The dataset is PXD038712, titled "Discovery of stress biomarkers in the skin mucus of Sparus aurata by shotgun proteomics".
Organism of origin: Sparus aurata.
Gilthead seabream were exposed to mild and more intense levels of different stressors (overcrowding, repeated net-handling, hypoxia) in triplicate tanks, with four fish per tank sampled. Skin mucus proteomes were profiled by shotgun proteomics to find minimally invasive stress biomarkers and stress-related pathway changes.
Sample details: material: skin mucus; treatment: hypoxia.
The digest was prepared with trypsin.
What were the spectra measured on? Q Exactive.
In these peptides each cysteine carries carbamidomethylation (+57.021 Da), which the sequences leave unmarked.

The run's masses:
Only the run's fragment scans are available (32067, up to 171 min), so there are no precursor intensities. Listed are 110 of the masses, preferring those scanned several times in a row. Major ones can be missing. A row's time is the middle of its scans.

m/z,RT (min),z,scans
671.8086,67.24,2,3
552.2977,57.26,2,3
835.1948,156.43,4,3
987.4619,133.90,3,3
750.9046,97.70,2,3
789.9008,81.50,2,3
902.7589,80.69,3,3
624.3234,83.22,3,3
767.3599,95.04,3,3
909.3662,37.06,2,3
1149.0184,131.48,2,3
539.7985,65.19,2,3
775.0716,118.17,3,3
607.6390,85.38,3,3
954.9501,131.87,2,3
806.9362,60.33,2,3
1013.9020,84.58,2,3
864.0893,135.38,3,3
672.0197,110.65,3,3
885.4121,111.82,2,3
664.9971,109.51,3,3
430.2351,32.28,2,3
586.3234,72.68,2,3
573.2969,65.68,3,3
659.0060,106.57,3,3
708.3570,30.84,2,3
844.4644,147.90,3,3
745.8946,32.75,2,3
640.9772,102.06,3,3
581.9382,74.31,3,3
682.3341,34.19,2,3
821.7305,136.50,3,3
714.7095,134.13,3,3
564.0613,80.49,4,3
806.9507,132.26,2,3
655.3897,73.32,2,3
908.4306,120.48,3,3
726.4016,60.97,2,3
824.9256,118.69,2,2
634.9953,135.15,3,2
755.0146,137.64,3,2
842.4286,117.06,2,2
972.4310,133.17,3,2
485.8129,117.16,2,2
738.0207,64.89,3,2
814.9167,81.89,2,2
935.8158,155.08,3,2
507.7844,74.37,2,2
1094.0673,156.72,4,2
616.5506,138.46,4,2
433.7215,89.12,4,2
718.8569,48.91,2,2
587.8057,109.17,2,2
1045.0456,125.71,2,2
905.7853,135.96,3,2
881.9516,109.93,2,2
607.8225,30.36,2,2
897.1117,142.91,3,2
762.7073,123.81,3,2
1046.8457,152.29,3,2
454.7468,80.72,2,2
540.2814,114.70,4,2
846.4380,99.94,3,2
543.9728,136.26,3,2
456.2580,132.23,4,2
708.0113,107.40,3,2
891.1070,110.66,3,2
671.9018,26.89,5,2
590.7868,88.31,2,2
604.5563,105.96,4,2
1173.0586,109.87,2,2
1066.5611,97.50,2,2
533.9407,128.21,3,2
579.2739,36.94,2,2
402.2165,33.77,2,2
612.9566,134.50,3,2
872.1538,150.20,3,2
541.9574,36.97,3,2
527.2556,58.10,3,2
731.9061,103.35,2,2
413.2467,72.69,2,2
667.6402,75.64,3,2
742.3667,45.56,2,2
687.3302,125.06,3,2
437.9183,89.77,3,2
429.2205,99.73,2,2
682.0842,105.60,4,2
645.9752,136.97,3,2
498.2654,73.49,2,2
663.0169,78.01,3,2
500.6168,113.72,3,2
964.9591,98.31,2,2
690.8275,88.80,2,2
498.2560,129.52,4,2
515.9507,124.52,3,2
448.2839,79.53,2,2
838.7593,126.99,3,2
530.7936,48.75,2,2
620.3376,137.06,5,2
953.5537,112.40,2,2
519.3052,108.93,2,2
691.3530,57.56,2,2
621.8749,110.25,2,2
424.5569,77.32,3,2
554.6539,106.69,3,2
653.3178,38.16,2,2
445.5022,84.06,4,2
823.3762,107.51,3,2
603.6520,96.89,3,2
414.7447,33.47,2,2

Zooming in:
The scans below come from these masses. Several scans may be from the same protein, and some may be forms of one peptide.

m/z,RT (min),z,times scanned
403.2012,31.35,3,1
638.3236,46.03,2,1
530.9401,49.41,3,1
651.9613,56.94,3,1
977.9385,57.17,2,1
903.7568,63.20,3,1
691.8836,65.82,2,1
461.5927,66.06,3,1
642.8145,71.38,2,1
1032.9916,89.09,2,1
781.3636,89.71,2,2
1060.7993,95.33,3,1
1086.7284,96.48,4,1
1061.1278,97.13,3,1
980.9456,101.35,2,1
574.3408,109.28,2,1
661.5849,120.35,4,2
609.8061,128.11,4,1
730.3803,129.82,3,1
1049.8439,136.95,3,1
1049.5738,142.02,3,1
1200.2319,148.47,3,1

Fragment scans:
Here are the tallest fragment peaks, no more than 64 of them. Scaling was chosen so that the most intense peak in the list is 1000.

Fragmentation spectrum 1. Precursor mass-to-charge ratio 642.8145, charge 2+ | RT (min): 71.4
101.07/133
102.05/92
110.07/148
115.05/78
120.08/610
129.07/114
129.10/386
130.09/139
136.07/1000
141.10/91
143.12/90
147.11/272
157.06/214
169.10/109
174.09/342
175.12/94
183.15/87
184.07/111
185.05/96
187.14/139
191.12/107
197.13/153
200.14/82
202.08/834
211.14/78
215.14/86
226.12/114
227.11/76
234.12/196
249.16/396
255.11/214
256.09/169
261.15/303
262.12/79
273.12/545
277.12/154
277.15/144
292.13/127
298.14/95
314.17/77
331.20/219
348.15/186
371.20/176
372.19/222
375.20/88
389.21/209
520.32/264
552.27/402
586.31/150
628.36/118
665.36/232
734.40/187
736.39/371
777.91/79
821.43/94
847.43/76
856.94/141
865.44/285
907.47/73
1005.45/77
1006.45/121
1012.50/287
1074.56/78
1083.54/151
Candidate peptides:
* NSAFEALYQNK (prob. 0.99)
Peak identities: 101.07: immonium Q, 102.05: immonium E, 120.08: immonium F, 129.10: y1-H2O, 130.09: y1-NH3, 136.07: immonium Y, 147.11: y1, 174.09: a2, 184.07: b2-H2O, 185.05: b2-NH3, 202.08: b2, 249.16: internal-LY-CO, 255.11: b3-H2O, 256.09: b3-NH3, 261.15: y2, 273.12: b3, 277.12: internal-FE, 277.15: internal-LY, 292.13: internal-YQ, 314.17: internal-EAL, 348.15: internal-AFE, 371.20: y3-H2O, 372.19: y3-NH3, 389.21: y3, 552.27: y4, 665.36: y5, 736.39: y6, 847.43: y7-H2O, 865.44: y7, 1006.45: b9-H2O, 1012.50: y8, 1083.54: y9

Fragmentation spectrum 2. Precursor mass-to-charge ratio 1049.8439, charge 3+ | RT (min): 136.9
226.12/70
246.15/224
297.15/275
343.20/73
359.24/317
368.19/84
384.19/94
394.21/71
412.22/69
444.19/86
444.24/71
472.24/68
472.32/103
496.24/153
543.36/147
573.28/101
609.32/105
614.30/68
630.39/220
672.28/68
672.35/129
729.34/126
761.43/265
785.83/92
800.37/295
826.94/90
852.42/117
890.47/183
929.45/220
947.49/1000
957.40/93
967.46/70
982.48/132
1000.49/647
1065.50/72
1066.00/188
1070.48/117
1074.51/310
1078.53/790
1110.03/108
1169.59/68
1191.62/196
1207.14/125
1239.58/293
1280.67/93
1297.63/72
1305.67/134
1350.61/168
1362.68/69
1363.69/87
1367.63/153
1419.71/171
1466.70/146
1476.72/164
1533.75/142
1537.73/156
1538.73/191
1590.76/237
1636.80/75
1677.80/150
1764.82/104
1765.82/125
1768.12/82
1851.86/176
Candidate peptides:
* TVKDEVEGAAPAQSSSGGGGGNLMGEMSAILAR (prob. 0.99)
Peak identities: 246.15: y2, 297.15: internal-PAQ, 343.20: internal-VKD, 359.24: y3, 368.19: internal-APAQ, 384.19: internal-PAQS, 444.24: b4, 472.24: internal-VKDE, 472.32: y4, 543.36: y5, 573.28: b5, 630.39: y6, 672.35: b6, 761.43: y7, 890.47: y8, 929.45: b9, 947.49: y9, 982.48: b10-H2O, 1000.49: b10, 1065.50: y23-H2O^2, 1066.00: y23-NH3^2, 1074.51: y23^2, 1078.53: y10, 1110.03: y24^2, 1191.62: y11, 1305.67: y12, 1362.68: y13, 1363.69: y13 13C, 1419.71: y14, 1476.72: y15, 1533.75: y16, 1590.76: y17, 1677.80: y18, 1764.82: y19, 1765.82: y19 13C, 1851.86: y20

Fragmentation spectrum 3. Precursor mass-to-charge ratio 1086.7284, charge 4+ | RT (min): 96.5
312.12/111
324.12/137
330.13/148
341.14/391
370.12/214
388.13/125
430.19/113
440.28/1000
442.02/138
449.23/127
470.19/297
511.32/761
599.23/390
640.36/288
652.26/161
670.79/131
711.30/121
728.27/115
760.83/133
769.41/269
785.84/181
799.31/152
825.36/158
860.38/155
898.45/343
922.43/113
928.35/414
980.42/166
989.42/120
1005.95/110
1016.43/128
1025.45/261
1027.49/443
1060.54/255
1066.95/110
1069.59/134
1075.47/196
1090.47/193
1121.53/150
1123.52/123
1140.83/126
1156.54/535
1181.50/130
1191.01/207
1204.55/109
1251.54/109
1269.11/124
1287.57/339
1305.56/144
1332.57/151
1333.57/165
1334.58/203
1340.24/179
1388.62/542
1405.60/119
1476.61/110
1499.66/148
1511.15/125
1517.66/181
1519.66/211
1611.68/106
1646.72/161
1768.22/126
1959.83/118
Candidate peptides:
* EAEPNEEEP(ox)GGGDRGPEVQATTEETAQETMEEEEEAPVPK via the M+2 peak (prob. 0.80)
* EAEPNEEEPGGGDRGP(ox)EVQATTEETAQETMEEEEEAPVPK via the M+2 peak (prob. 0.05)
Peak identities under the best match: 312.12: b3-H2O, 330.13: b3, 341.14: internal-EPN, 370.12: internal-EEE-H2O, 388.13: internal-EEE, 430.19: internal-ETAQ, 440.28: y4, 470.19: internal-EPNE, 511.32: y5, 599.23: internal-PNEEE, 640.36: y6, 652.26: b6-H2O, 769.41: y7, 799.31: b7, 898.45: y8, 928.35: b8, 1027.49: y9, 1156.54: y10, 1287.57: y11, 1388.62: y12, 1499.66: y13-H2O, 1517.66: y13

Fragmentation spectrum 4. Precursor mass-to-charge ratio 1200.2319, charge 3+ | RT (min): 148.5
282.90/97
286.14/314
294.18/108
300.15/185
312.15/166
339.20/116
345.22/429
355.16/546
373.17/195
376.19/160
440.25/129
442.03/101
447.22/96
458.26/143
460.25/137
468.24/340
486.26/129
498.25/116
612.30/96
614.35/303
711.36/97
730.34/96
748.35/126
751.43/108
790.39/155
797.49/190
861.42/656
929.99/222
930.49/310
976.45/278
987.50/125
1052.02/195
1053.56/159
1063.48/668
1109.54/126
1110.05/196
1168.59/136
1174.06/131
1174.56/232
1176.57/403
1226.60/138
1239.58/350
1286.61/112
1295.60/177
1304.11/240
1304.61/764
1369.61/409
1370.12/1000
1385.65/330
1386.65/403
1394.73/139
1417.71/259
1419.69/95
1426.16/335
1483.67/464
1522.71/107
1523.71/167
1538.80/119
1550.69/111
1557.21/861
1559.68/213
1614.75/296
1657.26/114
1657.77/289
Candidate peptides:
* GVESIFDIMEMEDEDRTALLQLSDAQMADVAR (prob. 0.99)
Peak identities: 286.14: b3, 345.22: y3, 355.16: b4-H2O, 373.17: b4, 376.19: internal-IFD, 458.26: a5, 460.25: y4, 468.24: b5-H2O, 486.26: b5, 730.34: b7-H2O, 748.35: b7, 790.39: y7, 861.42: b8, 929.99: y17^2, 930.49: y17^2 13C, 976.45: y9, 987.50: y18^2, 1052.02: y19^2, 1063.48: y10, 1109.54: y20^2, 1110.05: y20^2 13C, 1174.06: y21^2, 1174.56: y21^2 13C, 1176.57: y11, 1239.58: y22^2, 1286.61: y12-H2O, 1295.60: y23-NH3^2, 1304.11: y23^2, 1304.61: y12, 1369.61: b24^2, 1370.12: b24^2 13C, 1417.71: y13, 1426.16: y25^2, 1483.67: y26^2, 1557.21: y27^2, 1657.26: y29^2

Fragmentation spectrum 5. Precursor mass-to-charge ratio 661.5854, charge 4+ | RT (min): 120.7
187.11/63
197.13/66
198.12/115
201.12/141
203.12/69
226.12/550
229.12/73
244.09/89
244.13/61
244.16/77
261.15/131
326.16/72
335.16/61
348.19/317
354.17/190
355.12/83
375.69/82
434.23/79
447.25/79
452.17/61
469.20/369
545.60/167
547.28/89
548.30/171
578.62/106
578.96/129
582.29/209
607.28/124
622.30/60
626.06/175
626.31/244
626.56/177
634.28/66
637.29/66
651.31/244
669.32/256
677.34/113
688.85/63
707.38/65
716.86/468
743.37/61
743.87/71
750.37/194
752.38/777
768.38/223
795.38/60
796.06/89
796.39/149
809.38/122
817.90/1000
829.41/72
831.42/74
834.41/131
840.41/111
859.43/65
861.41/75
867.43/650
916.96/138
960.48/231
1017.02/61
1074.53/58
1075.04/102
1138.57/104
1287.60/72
Candidate peptides: no confident match

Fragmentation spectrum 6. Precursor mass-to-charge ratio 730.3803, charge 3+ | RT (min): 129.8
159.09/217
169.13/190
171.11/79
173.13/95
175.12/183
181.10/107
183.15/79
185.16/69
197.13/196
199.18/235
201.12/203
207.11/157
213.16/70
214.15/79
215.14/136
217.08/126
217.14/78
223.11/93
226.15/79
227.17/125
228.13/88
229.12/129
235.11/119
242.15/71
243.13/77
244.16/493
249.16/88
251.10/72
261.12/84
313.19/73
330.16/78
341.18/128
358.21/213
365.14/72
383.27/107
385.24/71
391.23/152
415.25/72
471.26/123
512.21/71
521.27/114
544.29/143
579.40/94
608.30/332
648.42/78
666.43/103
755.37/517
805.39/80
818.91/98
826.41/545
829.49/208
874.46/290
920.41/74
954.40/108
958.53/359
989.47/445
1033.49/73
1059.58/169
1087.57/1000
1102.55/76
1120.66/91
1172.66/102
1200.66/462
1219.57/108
Candidate peptides:
* LLRPVSYEELYAFSYNPK (prob. 0.99)
Peak identities: 169.13: internal-PV-CO, 197.13: internal-PV, 199.18: a2, 207.11: internal-YA-CO, 215.14: internal-EL-CO, 223.11: internal-SY-CO, 226.15: y2-H2O, 227.17: b2, 235.11: internal-YA, 243.13: internal-EL, 244.16: y2, 251.10: internal-SY, 341.18: y3-NH3, 358.21: y3, 365.14: internal-SYN, 383.27: b3, 415.25: b7^2, 471.26: b8-NH3^2, 512.21: internal-FSYN, 521.27: y4, 544.29: b9^2, 579.40: b5, 608.30: y5, 648.42: b6-H2O, 666.43: b6, 755.37: y6, 826.41: y7, 829.49: b7, 958.53: b8, 989.47: y8, 1059.58: a9, 1087.57: b9, 1102.55: y9, 1172.66: a10, 1200.66: b10

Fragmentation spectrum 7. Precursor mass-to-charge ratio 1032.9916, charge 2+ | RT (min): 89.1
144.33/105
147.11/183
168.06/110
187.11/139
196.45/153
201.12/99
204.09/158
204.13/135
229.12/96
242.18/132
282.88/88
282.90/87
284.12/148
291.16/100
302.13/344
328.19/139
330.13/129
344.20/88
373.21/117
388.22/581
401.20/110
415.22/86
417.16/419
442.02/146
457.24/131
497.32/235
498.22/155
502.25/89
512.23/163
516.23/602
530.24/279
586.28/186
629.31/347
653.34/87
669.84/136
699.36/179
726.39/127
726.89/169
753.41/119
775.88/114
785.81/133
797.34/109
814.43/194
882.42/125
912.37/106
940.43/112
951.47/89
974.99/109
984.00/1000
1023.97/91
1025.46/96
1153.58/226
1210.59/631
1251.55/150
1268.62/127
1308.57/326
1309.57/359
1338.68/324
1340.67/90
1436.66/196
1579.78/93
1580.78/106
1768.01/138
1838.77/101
Candidate peptides: unidentified

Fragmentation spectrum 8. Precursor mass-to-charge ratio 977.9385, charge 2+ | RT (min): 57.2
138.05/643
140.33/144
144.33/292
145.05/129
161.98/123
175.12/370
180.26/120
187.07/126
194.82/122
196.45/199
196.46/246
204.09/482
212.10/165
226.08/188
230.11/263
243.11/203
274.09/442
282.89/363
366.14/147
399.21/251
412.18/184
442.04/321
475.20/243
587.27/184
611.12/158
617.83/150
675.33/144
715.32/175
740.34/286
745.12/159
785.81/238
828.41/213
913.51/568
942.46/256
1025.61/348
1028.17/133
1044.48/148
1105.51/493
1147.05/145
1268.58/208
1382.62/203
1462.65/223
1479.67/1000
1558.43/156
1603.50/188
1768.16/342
Candidate peptides:
* MTQNPNYYNLQGMSHR via the M+1 peak (prob. 0.99)
Peak identities: 175.12: y1, 399.21: y3, 475.20: b4, 587.27: y5, 715.32: y6, 740.34: y12^2, 828.41: y7, 942.46: y8, 1105.51: y9, 1268.58: y10, 1382.62: y11, 1462.65: y12-NH3, 1479.67: y12

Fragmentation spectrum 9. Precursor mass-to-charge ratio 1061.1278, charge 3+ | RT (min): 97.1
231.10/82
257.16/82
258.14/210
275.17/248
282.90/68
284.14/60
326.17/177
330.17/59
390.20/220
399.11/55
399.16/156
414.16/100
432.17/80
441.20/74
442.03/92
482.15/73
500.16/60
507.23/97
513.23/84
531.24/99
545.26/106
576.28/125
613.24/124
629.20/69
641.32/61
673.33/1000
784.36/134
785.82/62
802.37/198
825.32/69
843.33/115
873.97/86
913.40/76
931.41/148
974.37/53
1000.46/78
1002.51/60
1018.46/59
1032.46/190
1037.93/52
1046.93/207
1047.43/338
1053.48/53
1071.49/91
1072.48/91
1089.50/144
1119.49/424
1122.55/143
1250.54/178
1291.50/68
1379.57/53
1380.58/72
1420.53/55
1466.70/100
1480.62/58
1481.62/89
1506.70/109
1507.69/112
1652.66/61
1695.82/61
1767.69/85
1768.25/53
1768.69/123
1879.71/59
Candidate peptides:
* ISNTEVSESAAPVEN(deam)GDTEMSTEEPWDQK (prob. 0.95)
Peak identities: 231.10: internal-TE, 257.16: y2-H2O, 258.14: y2-NH3, 275.17: y2, 284.14: internal-PW, 326.17: internal-PVE, 330.17: internal-TEV, 390.20: y3, 399.16: internal-PWD, 432.17: internal-SNTE, 441.20: internal-PVEN(deam), 545.26: b5, 576.28: y4, 613.24: internal-PVEN(deam)GD, 673.33: y5, 784.36: y6-H2O, 802.37: y6, 913.40: y7-H2O, 931.41: y7, 1000.46: b10-H2O, 1018.46: b10, 1032.46: y8, 1037.93: y18-H2O^2, 1046.93: y18^2, 1047.43: y18^2 13C, 1071.49: b11-H2O, 1072.48: b11-NH3, 1089.50: b11, 1119.49: y9, 1250.54: y10, 1379.57: y11, 1380.58: y11 13C, 1480.62: y12, 1481.62: y12 13C, 1652.66: y14, 1767.69: y15, 1768.69: y15 13C, 1879.71: y16-NH3

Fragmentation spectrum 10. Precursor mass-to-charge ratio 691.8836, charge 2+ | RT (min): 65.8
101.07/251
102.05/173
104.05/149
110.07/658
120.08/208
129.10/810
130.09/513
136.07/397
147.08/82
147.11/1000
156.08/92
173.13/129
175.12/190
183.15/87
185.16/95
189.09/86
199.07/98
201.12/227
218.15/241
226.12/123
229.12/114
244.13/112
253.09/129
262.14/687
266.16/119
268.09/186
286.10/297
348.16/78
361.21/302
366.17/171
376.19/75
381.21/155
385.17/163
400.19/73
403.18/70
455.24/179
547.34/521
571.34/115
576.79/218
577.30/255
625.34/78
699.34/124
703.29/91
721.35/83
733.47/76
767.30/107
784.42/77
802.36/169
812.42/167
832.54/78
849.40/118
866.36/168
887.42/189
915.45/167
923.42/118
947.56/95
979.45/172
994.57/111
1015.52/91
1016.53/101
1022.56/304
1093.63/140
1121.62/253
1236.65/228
Candidate peptides:
* SSDGPVRLPIVDK (prob. 0.99)
Peak identities: 129.10: y1-H2O, 130.09: y1-NH3, 147.08: a2, 147.11: y1, 244.13: y2-H2O, 262.14: y2, 361.21: y3, 455.24: b9^2, 547.34: y10^2, 571.34: y5, 699.34: b7, 784.42: a8, 812.42: b8, 994.57: a10, 1022.56: b10, 1093.63: a11, 1121.62: b11, 1236.65: b12
Likely co-fragmented peptide: LDHKFDLMYAK [z=2] - 218.15: y2, 229.12: b2, 366.17: b3, 381.21: y3, 625.34: y5, 887.42: y7, 1015.52: y8

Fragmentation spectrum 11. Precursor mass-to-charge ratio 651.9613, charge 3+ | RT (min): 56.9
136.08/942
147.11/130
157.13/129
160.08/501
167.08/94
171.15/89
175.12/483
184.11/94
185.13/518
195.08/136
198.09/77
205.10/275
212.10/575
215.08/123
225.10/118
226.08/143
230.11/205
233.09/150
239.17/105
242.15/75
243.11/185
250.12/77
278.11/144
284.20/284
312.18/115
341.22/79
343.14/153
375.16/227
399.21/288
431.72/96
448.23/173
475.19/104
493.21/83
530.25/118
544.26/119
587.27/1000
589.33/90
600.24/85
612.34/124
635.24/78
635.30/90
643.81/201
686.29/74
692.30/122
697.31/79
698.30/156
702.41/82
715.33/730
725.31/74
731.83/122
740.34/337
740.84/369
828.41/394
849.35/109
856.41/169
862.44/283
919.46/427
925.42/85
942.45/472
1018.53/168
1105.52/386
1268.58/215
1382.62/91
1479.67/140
Candidate peptides:
* MTQNPNYYNLQGMSHR (prob. 0.99)
Peak identities: 136.08: immonium Y, 175.12: y1, 184.11: internal-NP-CO, 205.10: a2, 212.10: internal-NP, 215.08: b2-H2O, 225.10: internal-SH, 230.11: internal-TQ, 233.09: b2, 242.15: internal-LQ, 243.11: internal-QN, 250.12: internal-NY-CO, 278.11: internal-NY, 312.18: y2, 343.14: b3-H2O, 375.16: internal-PNY, 399.21: y3, 475.19: b4, 530.25: y4, 544.26: y9-H2O^2, 587.27: y5, 686.29: b6, 697.31: y6-H2O, 698.30: y6-NH3, 715.33: y6, 731.83: y12-NH3^2, 740.34: y12^2, 740.84: y12^2 13C, 828.41: y7, 849.35: b7, 925.42: y8-NH3, 942.45: y8, 1105.52: y9, 1268.58: y10, 1382.62: y11, 1479.67: y12
Likely co-fragmented peptide: RNLLDEDLCR [z=2] - 448.23: y3, 612.34: b5, 692.30: y5, 856.41: b7

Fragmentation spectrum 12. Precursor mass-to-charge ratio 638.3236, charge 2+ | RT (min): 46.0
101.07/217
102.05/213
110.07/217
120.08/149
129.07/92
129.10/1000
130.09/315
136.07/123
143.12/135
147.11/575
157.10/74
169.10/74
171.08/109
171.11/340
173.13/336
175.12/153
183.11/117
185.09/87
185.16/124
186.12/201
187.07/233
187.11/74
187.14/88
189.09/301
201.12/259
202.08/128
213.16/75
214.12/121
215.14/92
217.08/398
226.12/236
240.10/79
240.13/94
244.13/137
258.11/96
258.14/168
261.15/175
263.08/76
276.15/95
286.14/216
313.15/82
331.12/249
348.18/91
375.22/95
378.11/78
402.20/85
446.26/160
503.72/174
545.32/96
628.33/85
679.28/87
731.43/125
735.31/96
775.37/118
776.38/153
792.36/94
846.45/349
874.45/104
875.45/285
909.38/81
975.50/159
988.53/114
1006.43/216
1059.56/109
Candidate peptides:
* SENVDSVVAVEK (prob. 0.99)
Peak identities: 102.05: immonium E, 129.10: y1-H2O, 130.09: y1-NH3, 147.11: y1, 189.09: a2, 217.08: b2, 258.14: y2-H2O, 276.15: y2, 331.12: b3, 375.22: y3, 446.26: y4, 545.32: y5, 731.43: y7, 846.45: y8, 1059.56: y10

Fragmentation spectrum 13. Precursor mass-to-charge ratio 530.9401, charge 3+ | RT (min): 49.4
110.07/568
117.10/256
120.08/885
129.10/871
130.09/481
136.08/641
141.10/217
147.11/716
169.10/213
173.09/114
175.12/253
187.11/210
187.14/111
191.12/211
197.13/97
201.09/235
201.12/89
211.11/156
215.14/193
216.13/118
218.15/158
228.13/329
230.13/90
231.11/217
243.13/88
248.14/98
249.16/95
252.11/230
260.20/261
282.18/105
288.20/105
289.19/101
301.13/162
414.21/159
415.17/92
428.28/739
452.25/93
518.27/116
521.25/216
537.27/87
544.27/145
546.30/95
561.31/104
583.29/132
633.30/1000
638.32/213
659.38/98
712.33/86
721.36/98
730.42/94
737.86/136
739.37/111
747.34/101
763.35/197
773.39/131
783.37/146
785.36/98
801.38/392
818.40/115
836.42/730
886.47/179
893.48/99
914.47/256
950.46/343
Candidate peptides:
* VQIYHNPTTNTFR (prob. 0.99)
Peak identities: 110.07: immonium H, 120.08: immonium F, 136.08: immonium Y, 175.12: y1, 211.11: b2-NH3, 228.13: b2, 414.21: internal-IYH, 415.17: internal-YHN, 537.27: y4, 544.27: y9^2, 638.32: y5, 721.36: y6-H2O, 737.86: y12-NH3^2, 739.37: y6, 836.42: y7, 950.46: y8
Likely co-fragmented peptide: QFAEMYAAK [z=2] - 147.11: y1, 218.15: y2, 289.19: y3, 452.25: y4, 583.29: y5, 712.33: y6, 783.37: y7

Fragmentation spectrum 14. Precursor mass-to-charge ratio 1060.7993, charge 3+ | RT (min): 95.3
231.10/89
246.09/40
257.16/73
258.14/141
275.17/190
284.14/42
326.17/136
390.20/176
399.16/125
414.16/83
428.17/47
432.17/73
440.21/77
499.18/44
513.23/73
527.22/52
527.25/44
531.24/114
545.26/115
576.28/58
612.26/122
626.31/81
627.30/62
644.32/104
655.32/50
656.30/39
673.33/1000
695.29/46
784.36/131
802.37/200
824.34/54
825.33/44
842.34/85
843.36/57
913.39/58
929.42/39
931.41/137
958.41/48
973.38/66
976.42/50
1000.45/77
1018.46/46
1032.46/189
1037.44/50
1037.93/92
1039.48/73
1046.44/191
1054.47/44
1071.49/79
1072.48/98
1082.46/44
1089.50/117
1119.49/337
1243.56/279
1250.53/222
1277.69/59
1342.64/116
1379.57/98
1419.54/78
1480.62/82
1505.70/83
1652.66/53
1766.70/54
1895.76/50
Relative to scan 9, the neutral mass is about 0.99 Da lighter. Shared peaks include that scan's y6, y7, y8, y9, y10, y11, y12 and y14. Shifted by that mass, divided by the ion's charge: that scan's y15 to 1766.70, y18^2 to 1046.44.
Candidate peptides:
* ISNTEVSESAAPVENGDTEMSTEEPWDQK (prob. 0.99)
Peak identities: 231.10: internal-TE, 257.16: y2-H2O, 258.14: y2-NH3, 275.17: y2, 284.14: internal-PW, 326.17: internal-PVE, 390.20: y3, 399.16: internal-PWD, 432.17: internal-SNTE, 440.21: internal-PVEN, 527.22: internal-PWDQ, 527.25: b5-H2O, 545.26: b5, 576.28: y4, 612.26: internal-PVENGD, 626.31: b6-H2O, 627.30: b6-NH3, 644.32: b6, 655.32: y5-H2O, 656.30: y5-NH3, 673.33: y5, 784.36: y6-H2O, 802.37: y6, 913.39: y7-H2O, 929.42: b9-H2O, 931.41: y7, 1000.45: b10-H2O, 1018.46: b10, 1032.46: y8, 1037.44: y18-H2O^2, 1037.93: y18-NH3^2, 1046.44: y18^2, 1071.49: b11-H2O, 1072.48: b11-NH3, 1089.50: b11, 1119.49: y9, 1250.53: y10, 1379.57: y11, 1480.62: y12, 1652.66: y14, 1766.70: y15, 1895.76: y16
Likely co-fragmented peptide: NMAGNEYVGFSNATFQSER [z=2] - 246.09: b2, 1039.48: y9, 1243.56: y11, 1342.64: y12, 1505.70: y13

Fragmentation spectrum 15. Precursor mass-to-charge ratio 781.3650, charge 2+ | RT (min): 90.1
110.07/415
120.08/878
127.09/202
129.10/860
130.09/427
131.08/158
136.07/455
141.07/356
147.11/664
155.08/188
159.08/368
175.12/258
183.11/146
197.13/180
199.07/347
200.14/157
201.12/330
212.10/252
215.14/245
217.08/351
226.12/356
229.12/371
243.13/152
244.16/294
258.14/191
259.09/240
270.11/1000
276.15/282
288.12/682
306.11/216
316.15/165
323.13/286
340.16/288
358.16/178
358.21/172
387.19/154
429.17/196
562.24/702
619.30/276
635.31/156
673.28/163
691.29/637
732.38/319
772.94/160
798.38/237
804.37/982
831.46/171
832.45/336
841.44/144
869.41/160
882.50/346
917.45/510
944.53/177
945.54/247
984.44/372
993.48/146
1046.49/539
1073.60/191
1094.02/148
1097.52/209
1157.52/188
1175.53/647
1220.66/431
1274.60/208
Candidate peptides:
* ASEVEEILEGNDEK (prob. 0.99)
Peak identities: 129.10: y1-H2O, 130.09: y1-NH3, 131.08: a2, 141.07: b2-H2O, 147.11: y1, 159.08: b2, 199.07: internal-SE-H2O, 201.12: internal-EV-CO, 215.14: internal-EI-CO, 217.08: internal-SE, 229.12: internal-EV, 243.13: internal-EI, 258.14: y2-H2O, 259.09: internal-EE, 270.11: b3-H2O, 276.15: y2, 288.12: b3, 316.15: internal-SEV, 358.16: internal-EVE, 387.19: b4, 562.24: y5, 673.28: y6-H2O, 691.29: y6, 804.37: y7, 917.45: y8, 1046.49: y9, 1157.52: y10-H2O, 1175.53: y10, 1274.60: y11

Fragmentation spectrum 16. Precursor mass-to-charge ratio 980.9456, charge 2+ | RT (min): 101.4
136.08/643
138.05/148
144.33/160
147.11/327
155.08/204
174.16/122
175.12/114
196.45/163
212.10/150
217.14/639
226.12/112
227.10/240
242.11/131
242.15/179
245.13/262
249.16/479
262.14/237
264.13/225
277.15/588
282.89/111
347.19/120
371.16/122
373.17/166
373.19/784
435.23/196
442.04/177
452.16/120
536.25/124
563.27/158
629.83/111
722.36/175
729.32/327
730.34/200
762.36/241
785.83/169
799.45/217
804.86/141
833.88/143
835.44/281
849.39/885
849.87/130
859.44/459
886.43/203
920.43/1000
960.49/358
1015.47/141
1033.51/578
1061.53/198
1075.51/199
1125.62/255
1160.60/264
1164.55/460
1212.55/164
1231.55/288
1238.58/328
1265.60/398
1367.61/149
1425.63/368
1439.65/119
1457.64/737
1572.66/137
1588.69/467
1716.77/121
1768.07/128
Candidate peptides:
* MIQYCTMLASAQSEAEK (prob. 0.99)
Peak identities: 136.08: immonium Y, 147.11: y1, 217.14: a2, 242.15: internal-IQ, 245.13: b2, 347.19: y3, 373.19: b3, 452.16: internal-QYC, 536.25: b4, 563.27: y5, 762.36: y7, 849.39: y8, 849.87: y15-H2O^2, 920.43: y9, 1033.51: y10, 1164.55: y11, 1265.60: y12, 1425.63: y13, 1588.69: y14
Likely co-fragmented peptide: FFGPGSEYDTPVNNPYR [z=2] - 175.12: y1, 435.23: y3, 859.44: y7, 960.49: y8, 1075.51: y9, 1238.58: y10, 1367.61: y11

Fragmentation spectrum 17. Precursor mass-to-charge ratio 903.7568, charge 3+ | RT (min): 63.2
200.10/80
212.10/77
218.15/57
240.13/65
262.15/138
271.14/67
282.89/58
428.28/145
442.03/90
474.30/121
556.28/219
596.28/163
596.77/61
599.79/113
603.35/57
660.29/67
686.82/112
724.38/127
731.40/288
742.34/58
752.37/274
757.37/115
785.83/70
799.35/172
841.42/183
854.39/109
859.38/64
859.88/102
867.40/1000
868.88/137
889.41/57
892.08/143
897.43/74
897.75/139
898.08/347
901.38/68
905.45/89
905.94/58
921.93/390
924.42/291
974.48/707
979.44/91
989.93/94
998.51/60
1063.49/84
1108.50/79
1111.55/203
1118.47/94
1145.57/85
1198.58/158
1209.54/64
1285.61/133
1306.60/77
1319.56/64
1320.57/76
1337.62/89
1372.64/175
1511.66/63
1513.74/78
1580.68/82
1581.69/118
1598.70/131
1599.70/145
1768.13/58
Candidate peptides:
* RFYEGVN(deam)GPSTQSSSHAGDQELVSR (prob. 0.99)
Peak identities: 262.15: y2, 474.30: y4, 556.28: y10^2, 596.28: b4, 599.79: y11^2, 603.35: y5, 686.82: y13^2, 724.38: a6, 731.40: y6, 742.34: y14-NH3^2, 752.37: b6, 859.38: b16-H2O^2, 859.88: b16-H2O^2 13C, 867.40: b7, 897.75: precursor-H2O^3, 898.08: precursor-NH3^3, 921.93: y18^2, 924.42: b8, 974.48: y9, 979.44: y19^2, 989.93: b19^2, 1108.50: b10, 1111.55: y10, 1118.47: b21^2, 1198.58: y11, 1209.54: b11, 1285.61: y12, 1320.57: b12-NH3, 1337.62: b12, 1372.64: y13, 1511.66: b14, 1580.68: b15-H2O, 1581.69: b15-H2O 13C, 1598.70: b15, 1599.70: b15 13C

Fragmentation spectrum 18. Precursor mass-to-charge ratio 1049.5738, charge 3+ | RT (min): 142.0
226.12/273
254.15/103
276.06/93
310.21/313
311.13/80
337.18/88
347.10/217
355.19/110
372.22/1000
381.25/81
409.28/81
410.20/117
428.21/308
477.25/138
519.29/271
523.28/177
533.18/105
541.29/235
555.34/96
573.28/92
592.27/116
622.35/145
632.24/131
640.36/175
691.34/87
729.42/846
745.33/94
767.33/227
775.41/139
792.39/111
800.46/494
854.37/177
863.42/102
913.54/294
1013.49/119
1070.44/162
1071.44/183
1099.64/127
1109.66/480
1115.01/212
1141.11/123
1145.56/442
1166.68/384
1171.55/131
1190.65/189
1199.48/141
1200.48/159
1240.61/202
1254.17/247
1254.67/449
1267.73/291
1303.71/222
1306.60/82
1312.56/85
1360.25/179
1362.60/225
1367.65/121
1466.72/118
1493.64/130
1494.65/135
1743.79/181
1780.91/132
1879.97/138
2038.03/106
Candidate peptides:
* SGSPVLVQVQLEREEEVTGPVIAPLFPQK (prob. 0.90)
Peak identities: 226.12: internal-PQ, 254.15: internal-GPV, 310.21: internal-PVL, 311.13: b4-H2O, 355.19: y3-NH3, 372.22: y3, 381.25: internal-PVIA, 409.28: internal-PVLV, 410.20: b5-H2O, 428.21: b5, 519.29: y4, 523.28: b6-H2O, 541.29: b6, 555.34: y10^2, 622.35: b7-H2O, 640.36: b7, 729.42: y6, 800.46: y7, 913.54: y8, 1109.66: y10, 1166.68: y11, 1254.17: y22^2, 1254.67: y22^2 13C, 1267.73: y12, 1303.71: y23^2, 1360.25: y24^2, 1780.91: b16, 1879.97: b17, 2038.03: b19

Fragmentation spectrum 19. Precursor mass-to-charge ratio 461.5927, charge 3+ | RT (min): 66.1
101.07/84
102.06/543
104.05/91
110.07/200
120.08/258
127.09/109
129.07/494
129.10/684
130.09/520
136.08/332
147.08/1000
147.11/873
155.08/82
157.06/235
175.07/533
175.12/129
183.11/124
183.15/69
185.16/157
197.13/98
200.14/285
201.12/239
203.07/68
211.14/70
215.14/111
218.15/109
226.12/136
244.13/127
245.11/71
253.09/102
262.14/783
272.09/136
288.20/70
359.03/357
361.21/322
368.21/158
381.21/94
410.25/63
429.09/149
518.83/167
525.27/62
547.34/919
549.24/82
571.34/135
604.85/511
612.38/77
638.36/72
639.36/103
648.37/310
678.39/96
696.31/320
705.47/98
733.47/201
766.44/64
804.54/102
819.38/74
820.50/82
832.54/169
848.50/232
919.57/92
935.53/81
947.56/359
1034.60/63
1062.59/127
The same neutral mass as scan 10, at another charge and at about the same time. Shared peaks include scan 10's y1, y2, y3, y5 and y10^2.
Candidate peptides:
* SSDGPVRLPIVDK (prob. 0.99)
Peak identities: 127.09: internal-GP-CO, 129.10: y1-H2O, 130.09: y1-NH3, 147.08: a2, 147.11: y1, 155.08: internal-GP, 157.06: b2-H2O, 175.07: b2, 183.15: internal-LP-CO, 197.13: internal-PV, 203.07: internal-SD, 211.14: internal-LP, 244.13: y2-H2O, 245.11: y2-NH3, 262.14: y2, 272.09: b3-H2O, 361.21: y3, 410.25: internal-GPVR, 518.83: y9^2, 547.34: y10^2, 571.34: y5, 604.85: y11^2, 639.36: y12-H2O^2, 648.37: y12^2

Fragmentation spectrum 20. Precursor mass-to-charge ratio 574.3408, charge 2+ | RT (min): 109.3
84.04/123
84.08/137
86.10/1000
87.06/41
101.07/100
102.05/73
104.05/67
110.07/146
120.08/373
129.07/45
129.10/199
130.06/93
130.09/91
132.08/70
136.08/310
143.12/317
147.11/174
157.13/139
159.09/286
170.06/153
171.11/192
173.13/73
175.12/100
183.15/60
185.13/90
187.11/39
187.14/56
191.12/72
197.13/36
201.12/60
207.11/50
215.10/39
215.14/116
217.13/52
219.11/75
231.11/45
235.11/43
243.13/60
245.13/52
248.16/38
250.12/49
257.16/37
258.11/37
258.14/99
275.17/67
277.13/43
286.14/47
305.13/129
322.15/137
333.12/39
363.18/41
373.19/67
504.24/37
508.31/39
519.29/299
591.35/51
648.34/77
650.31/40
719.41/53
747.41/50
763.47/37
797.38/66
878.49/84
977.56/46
Candidate peptides:
* AVVDAAIFLTK (prob. 0.99)
Peak identities: 84.08: immonium K-NH3, 86.10: immonium L/I, 120.08: immonium F, 129.10: y1-H2O, 130.09: y1-NH3, 143.12: a2, 147.11: y1, 171.11: b2, 248.16: y2, 258.11: internal-DAA, 286.14: internal-VDA, 508.31: y4, 763.47: y7, 878.49: y8, 977.56: y9

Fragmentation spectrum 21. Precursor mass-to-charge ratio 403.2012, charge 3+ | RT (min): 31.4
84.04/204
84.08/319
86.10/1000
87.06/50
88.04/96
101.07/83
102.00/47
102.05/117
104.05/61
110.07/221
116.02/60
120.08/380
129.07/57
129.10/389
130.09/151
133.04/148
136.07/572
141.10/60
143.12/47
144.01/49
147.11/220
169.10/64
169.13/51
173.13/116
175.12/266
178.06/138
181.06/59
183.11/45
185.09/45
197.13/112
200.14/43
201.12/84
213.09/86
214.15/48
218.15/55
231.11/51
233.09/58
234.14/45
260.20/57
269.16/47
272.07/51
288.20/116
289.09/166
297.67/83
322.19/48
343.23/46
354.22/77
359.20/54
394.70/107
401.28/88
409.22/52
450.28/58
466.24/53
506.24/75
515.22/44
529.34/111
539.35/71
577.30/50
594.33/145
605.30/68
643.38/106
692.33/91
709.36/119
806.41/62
Candidate peptides:
* CQLPDGSFRK (prob. 0.99)
Peak identities: 84.04: immonium Q-NH3, 84.08: immonium K-NH3, 86.10: immonium L/I, 88.04: immonium D, 101.07: immonium Q, 120.08: immonium F, 129.10: y1-H2O, 130.09: y1-NH3, 133.04: a1, 147.11: y1, 269.16: y4^2, 272.07: b2-NH3, 289.09: b2, 297.67: y5^2, 394.70: y7-H2O^2, 450.28: y3, 577.30: y5-NH3, 594.33: y5, 692.33: y6-NH3, 709.36: y6, 806.41: y7

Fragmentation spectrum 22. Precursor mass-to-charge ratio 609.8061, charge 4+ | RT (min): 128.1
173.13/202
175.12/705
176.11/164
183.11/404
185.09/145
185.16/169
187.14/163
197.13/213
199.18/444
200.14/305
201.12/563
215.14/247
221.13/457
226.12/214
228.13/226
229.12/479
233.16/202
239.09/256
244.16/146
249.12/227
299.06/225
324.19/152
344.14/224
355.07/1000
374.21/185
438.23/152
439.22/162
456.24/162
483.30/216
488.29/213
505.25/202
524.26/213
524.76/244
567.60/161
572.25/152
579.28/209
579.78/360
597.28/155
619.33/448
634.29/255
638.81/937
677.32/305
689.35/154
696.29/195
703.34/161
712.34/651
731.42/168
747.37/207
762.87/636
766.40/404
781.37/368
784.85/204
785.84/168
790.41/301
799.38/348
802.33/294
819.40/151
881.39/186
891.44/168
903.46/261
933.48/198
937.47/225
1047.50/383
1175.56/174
Candidate peptides:
* QVLDLDDLTFTQGSHFMANKR (prob. 0.99)
Peak identities: 175.12: y1, 187.14: internal-LT-CO, 197.13: internal-LT-H2O, 200.14: a2, 201.12: internal-LD-CO, 215.14: internal-LT, 221.13: internal-TF-CO, 228.13: b2, 229.12: internal-LD, 249.12: internal-TF, 324.19: b3-NH3, 344.14: internal-DLD, 438.23: b4-H2O, 439.22: b4-NH3, 456.24: b4, 488.29: y4, 524.26: y9^2, 524.76: y9^2 13C, 579.28: y10-H2O^2, 579.78: y10-NH3^2, 619.33: y5, 638.81: y11^2, 703.34: y12-H2O^2, 712.34: y12^2, 762.87: y13^2, 766.40: y6, 781.37: b7-H2O, 799.38: b7, 903.46: y7, 1047.50: y9, 1175.56: y10

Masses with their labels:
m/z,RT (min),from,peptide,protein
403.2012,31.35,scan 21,CQLPDGSFRK,SNRNP200
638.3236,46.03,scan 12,SENVDSVVAVEK,gspt1l
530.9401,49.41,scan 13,VQIYHNPTTNTFR,VASP
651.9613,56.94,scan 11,MTQNPNYYNLQGMSHR,SNRNP200
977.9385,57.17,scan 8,MTQNPNYYNLQGMSHR via the M+1 peak,SNRNP200
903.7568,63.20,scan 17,RFYEGVN(deam)GPSTQSSSHAGDQELVSR,eef1da
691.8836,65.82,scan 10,SSDGPVRLPIVDK,gspt1l
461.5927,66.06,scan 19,SSDGPVRLPIVDK,gspt1l
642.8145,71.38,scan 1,NSAFEALYQNK,SNRNP200
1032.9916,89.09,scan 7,unknown,-
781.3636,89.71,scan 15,ASEVEEILEGNDEK,SMARCB1
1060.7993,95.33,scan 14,ISNTEVSESAAPVENGDTEMSTEEPWDQK,gspt1l
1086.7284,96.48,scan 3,EAEPNEEEP(ox)GGGDRGPEVQATTEETAQETMEEEEEAPVPK via the M+2 peak (site uncertain),gspt1l
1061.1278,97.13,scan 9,ISNTEVSESAAPVEN(deam)GDTEMSTEEPWDQK,gspt1l
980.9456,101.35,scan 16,MIQYCTMLASAQSEAEK,SNRNP200
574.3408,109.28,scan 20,AVVDAAIFLTK,MTMR6
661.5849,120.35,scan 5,unknown,-
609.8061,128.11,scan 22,QVLDLDDLTFTQGSHFMANKR,SNRNP200
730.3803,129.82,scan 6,LLRPVSYEELYAFSYNPK,MTMR6
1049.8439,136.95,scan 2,TVKDEVEGAAPAQSSSGGGGGNLMGEMSAILAR,VASP
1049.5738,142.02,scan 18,SGSPVLVQVQLEREEEVTGPVIAPLFPQK,SNRNP200
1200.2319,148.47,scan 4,GVESIFDIMEMEDEDRTALLQLSDAQMADVAR,SNRNP200

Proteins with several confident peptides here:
- Scans 1, 4, 8, 11, 16, 18, 21 and 22: 7 peptides of U5 small nuclear ribonucleoprotein 200 kDa helicase (SNRNP200, A0A671XRR3). These scans cover residues 327-343, 405-435, 1312-1322, 1762-1777, 1976-2007 and 2029-2057 of its 2136 residues.
- Scans 2 and 13: 2 peptides of Vasodilator stimulated phosphoprotein a (VASP, A0A671TTK8). These scans cover residues 36-48 and 235-267 of its 396 residues.
- Scans 3, 9, 10, 12, 14 and 19: 4 peptides of G1 to S phase transition 1, like (gspt1l, A0A671V5N6). These scans cover residues 58-138 and 374-386 of its 576 residues.
- Scans 6 and 20: 2 peptides of Myotubularin related protein 6 (MTMR6, A0A671WC50). These scans cover residues 110-127 and 325-335 of its 667 residues.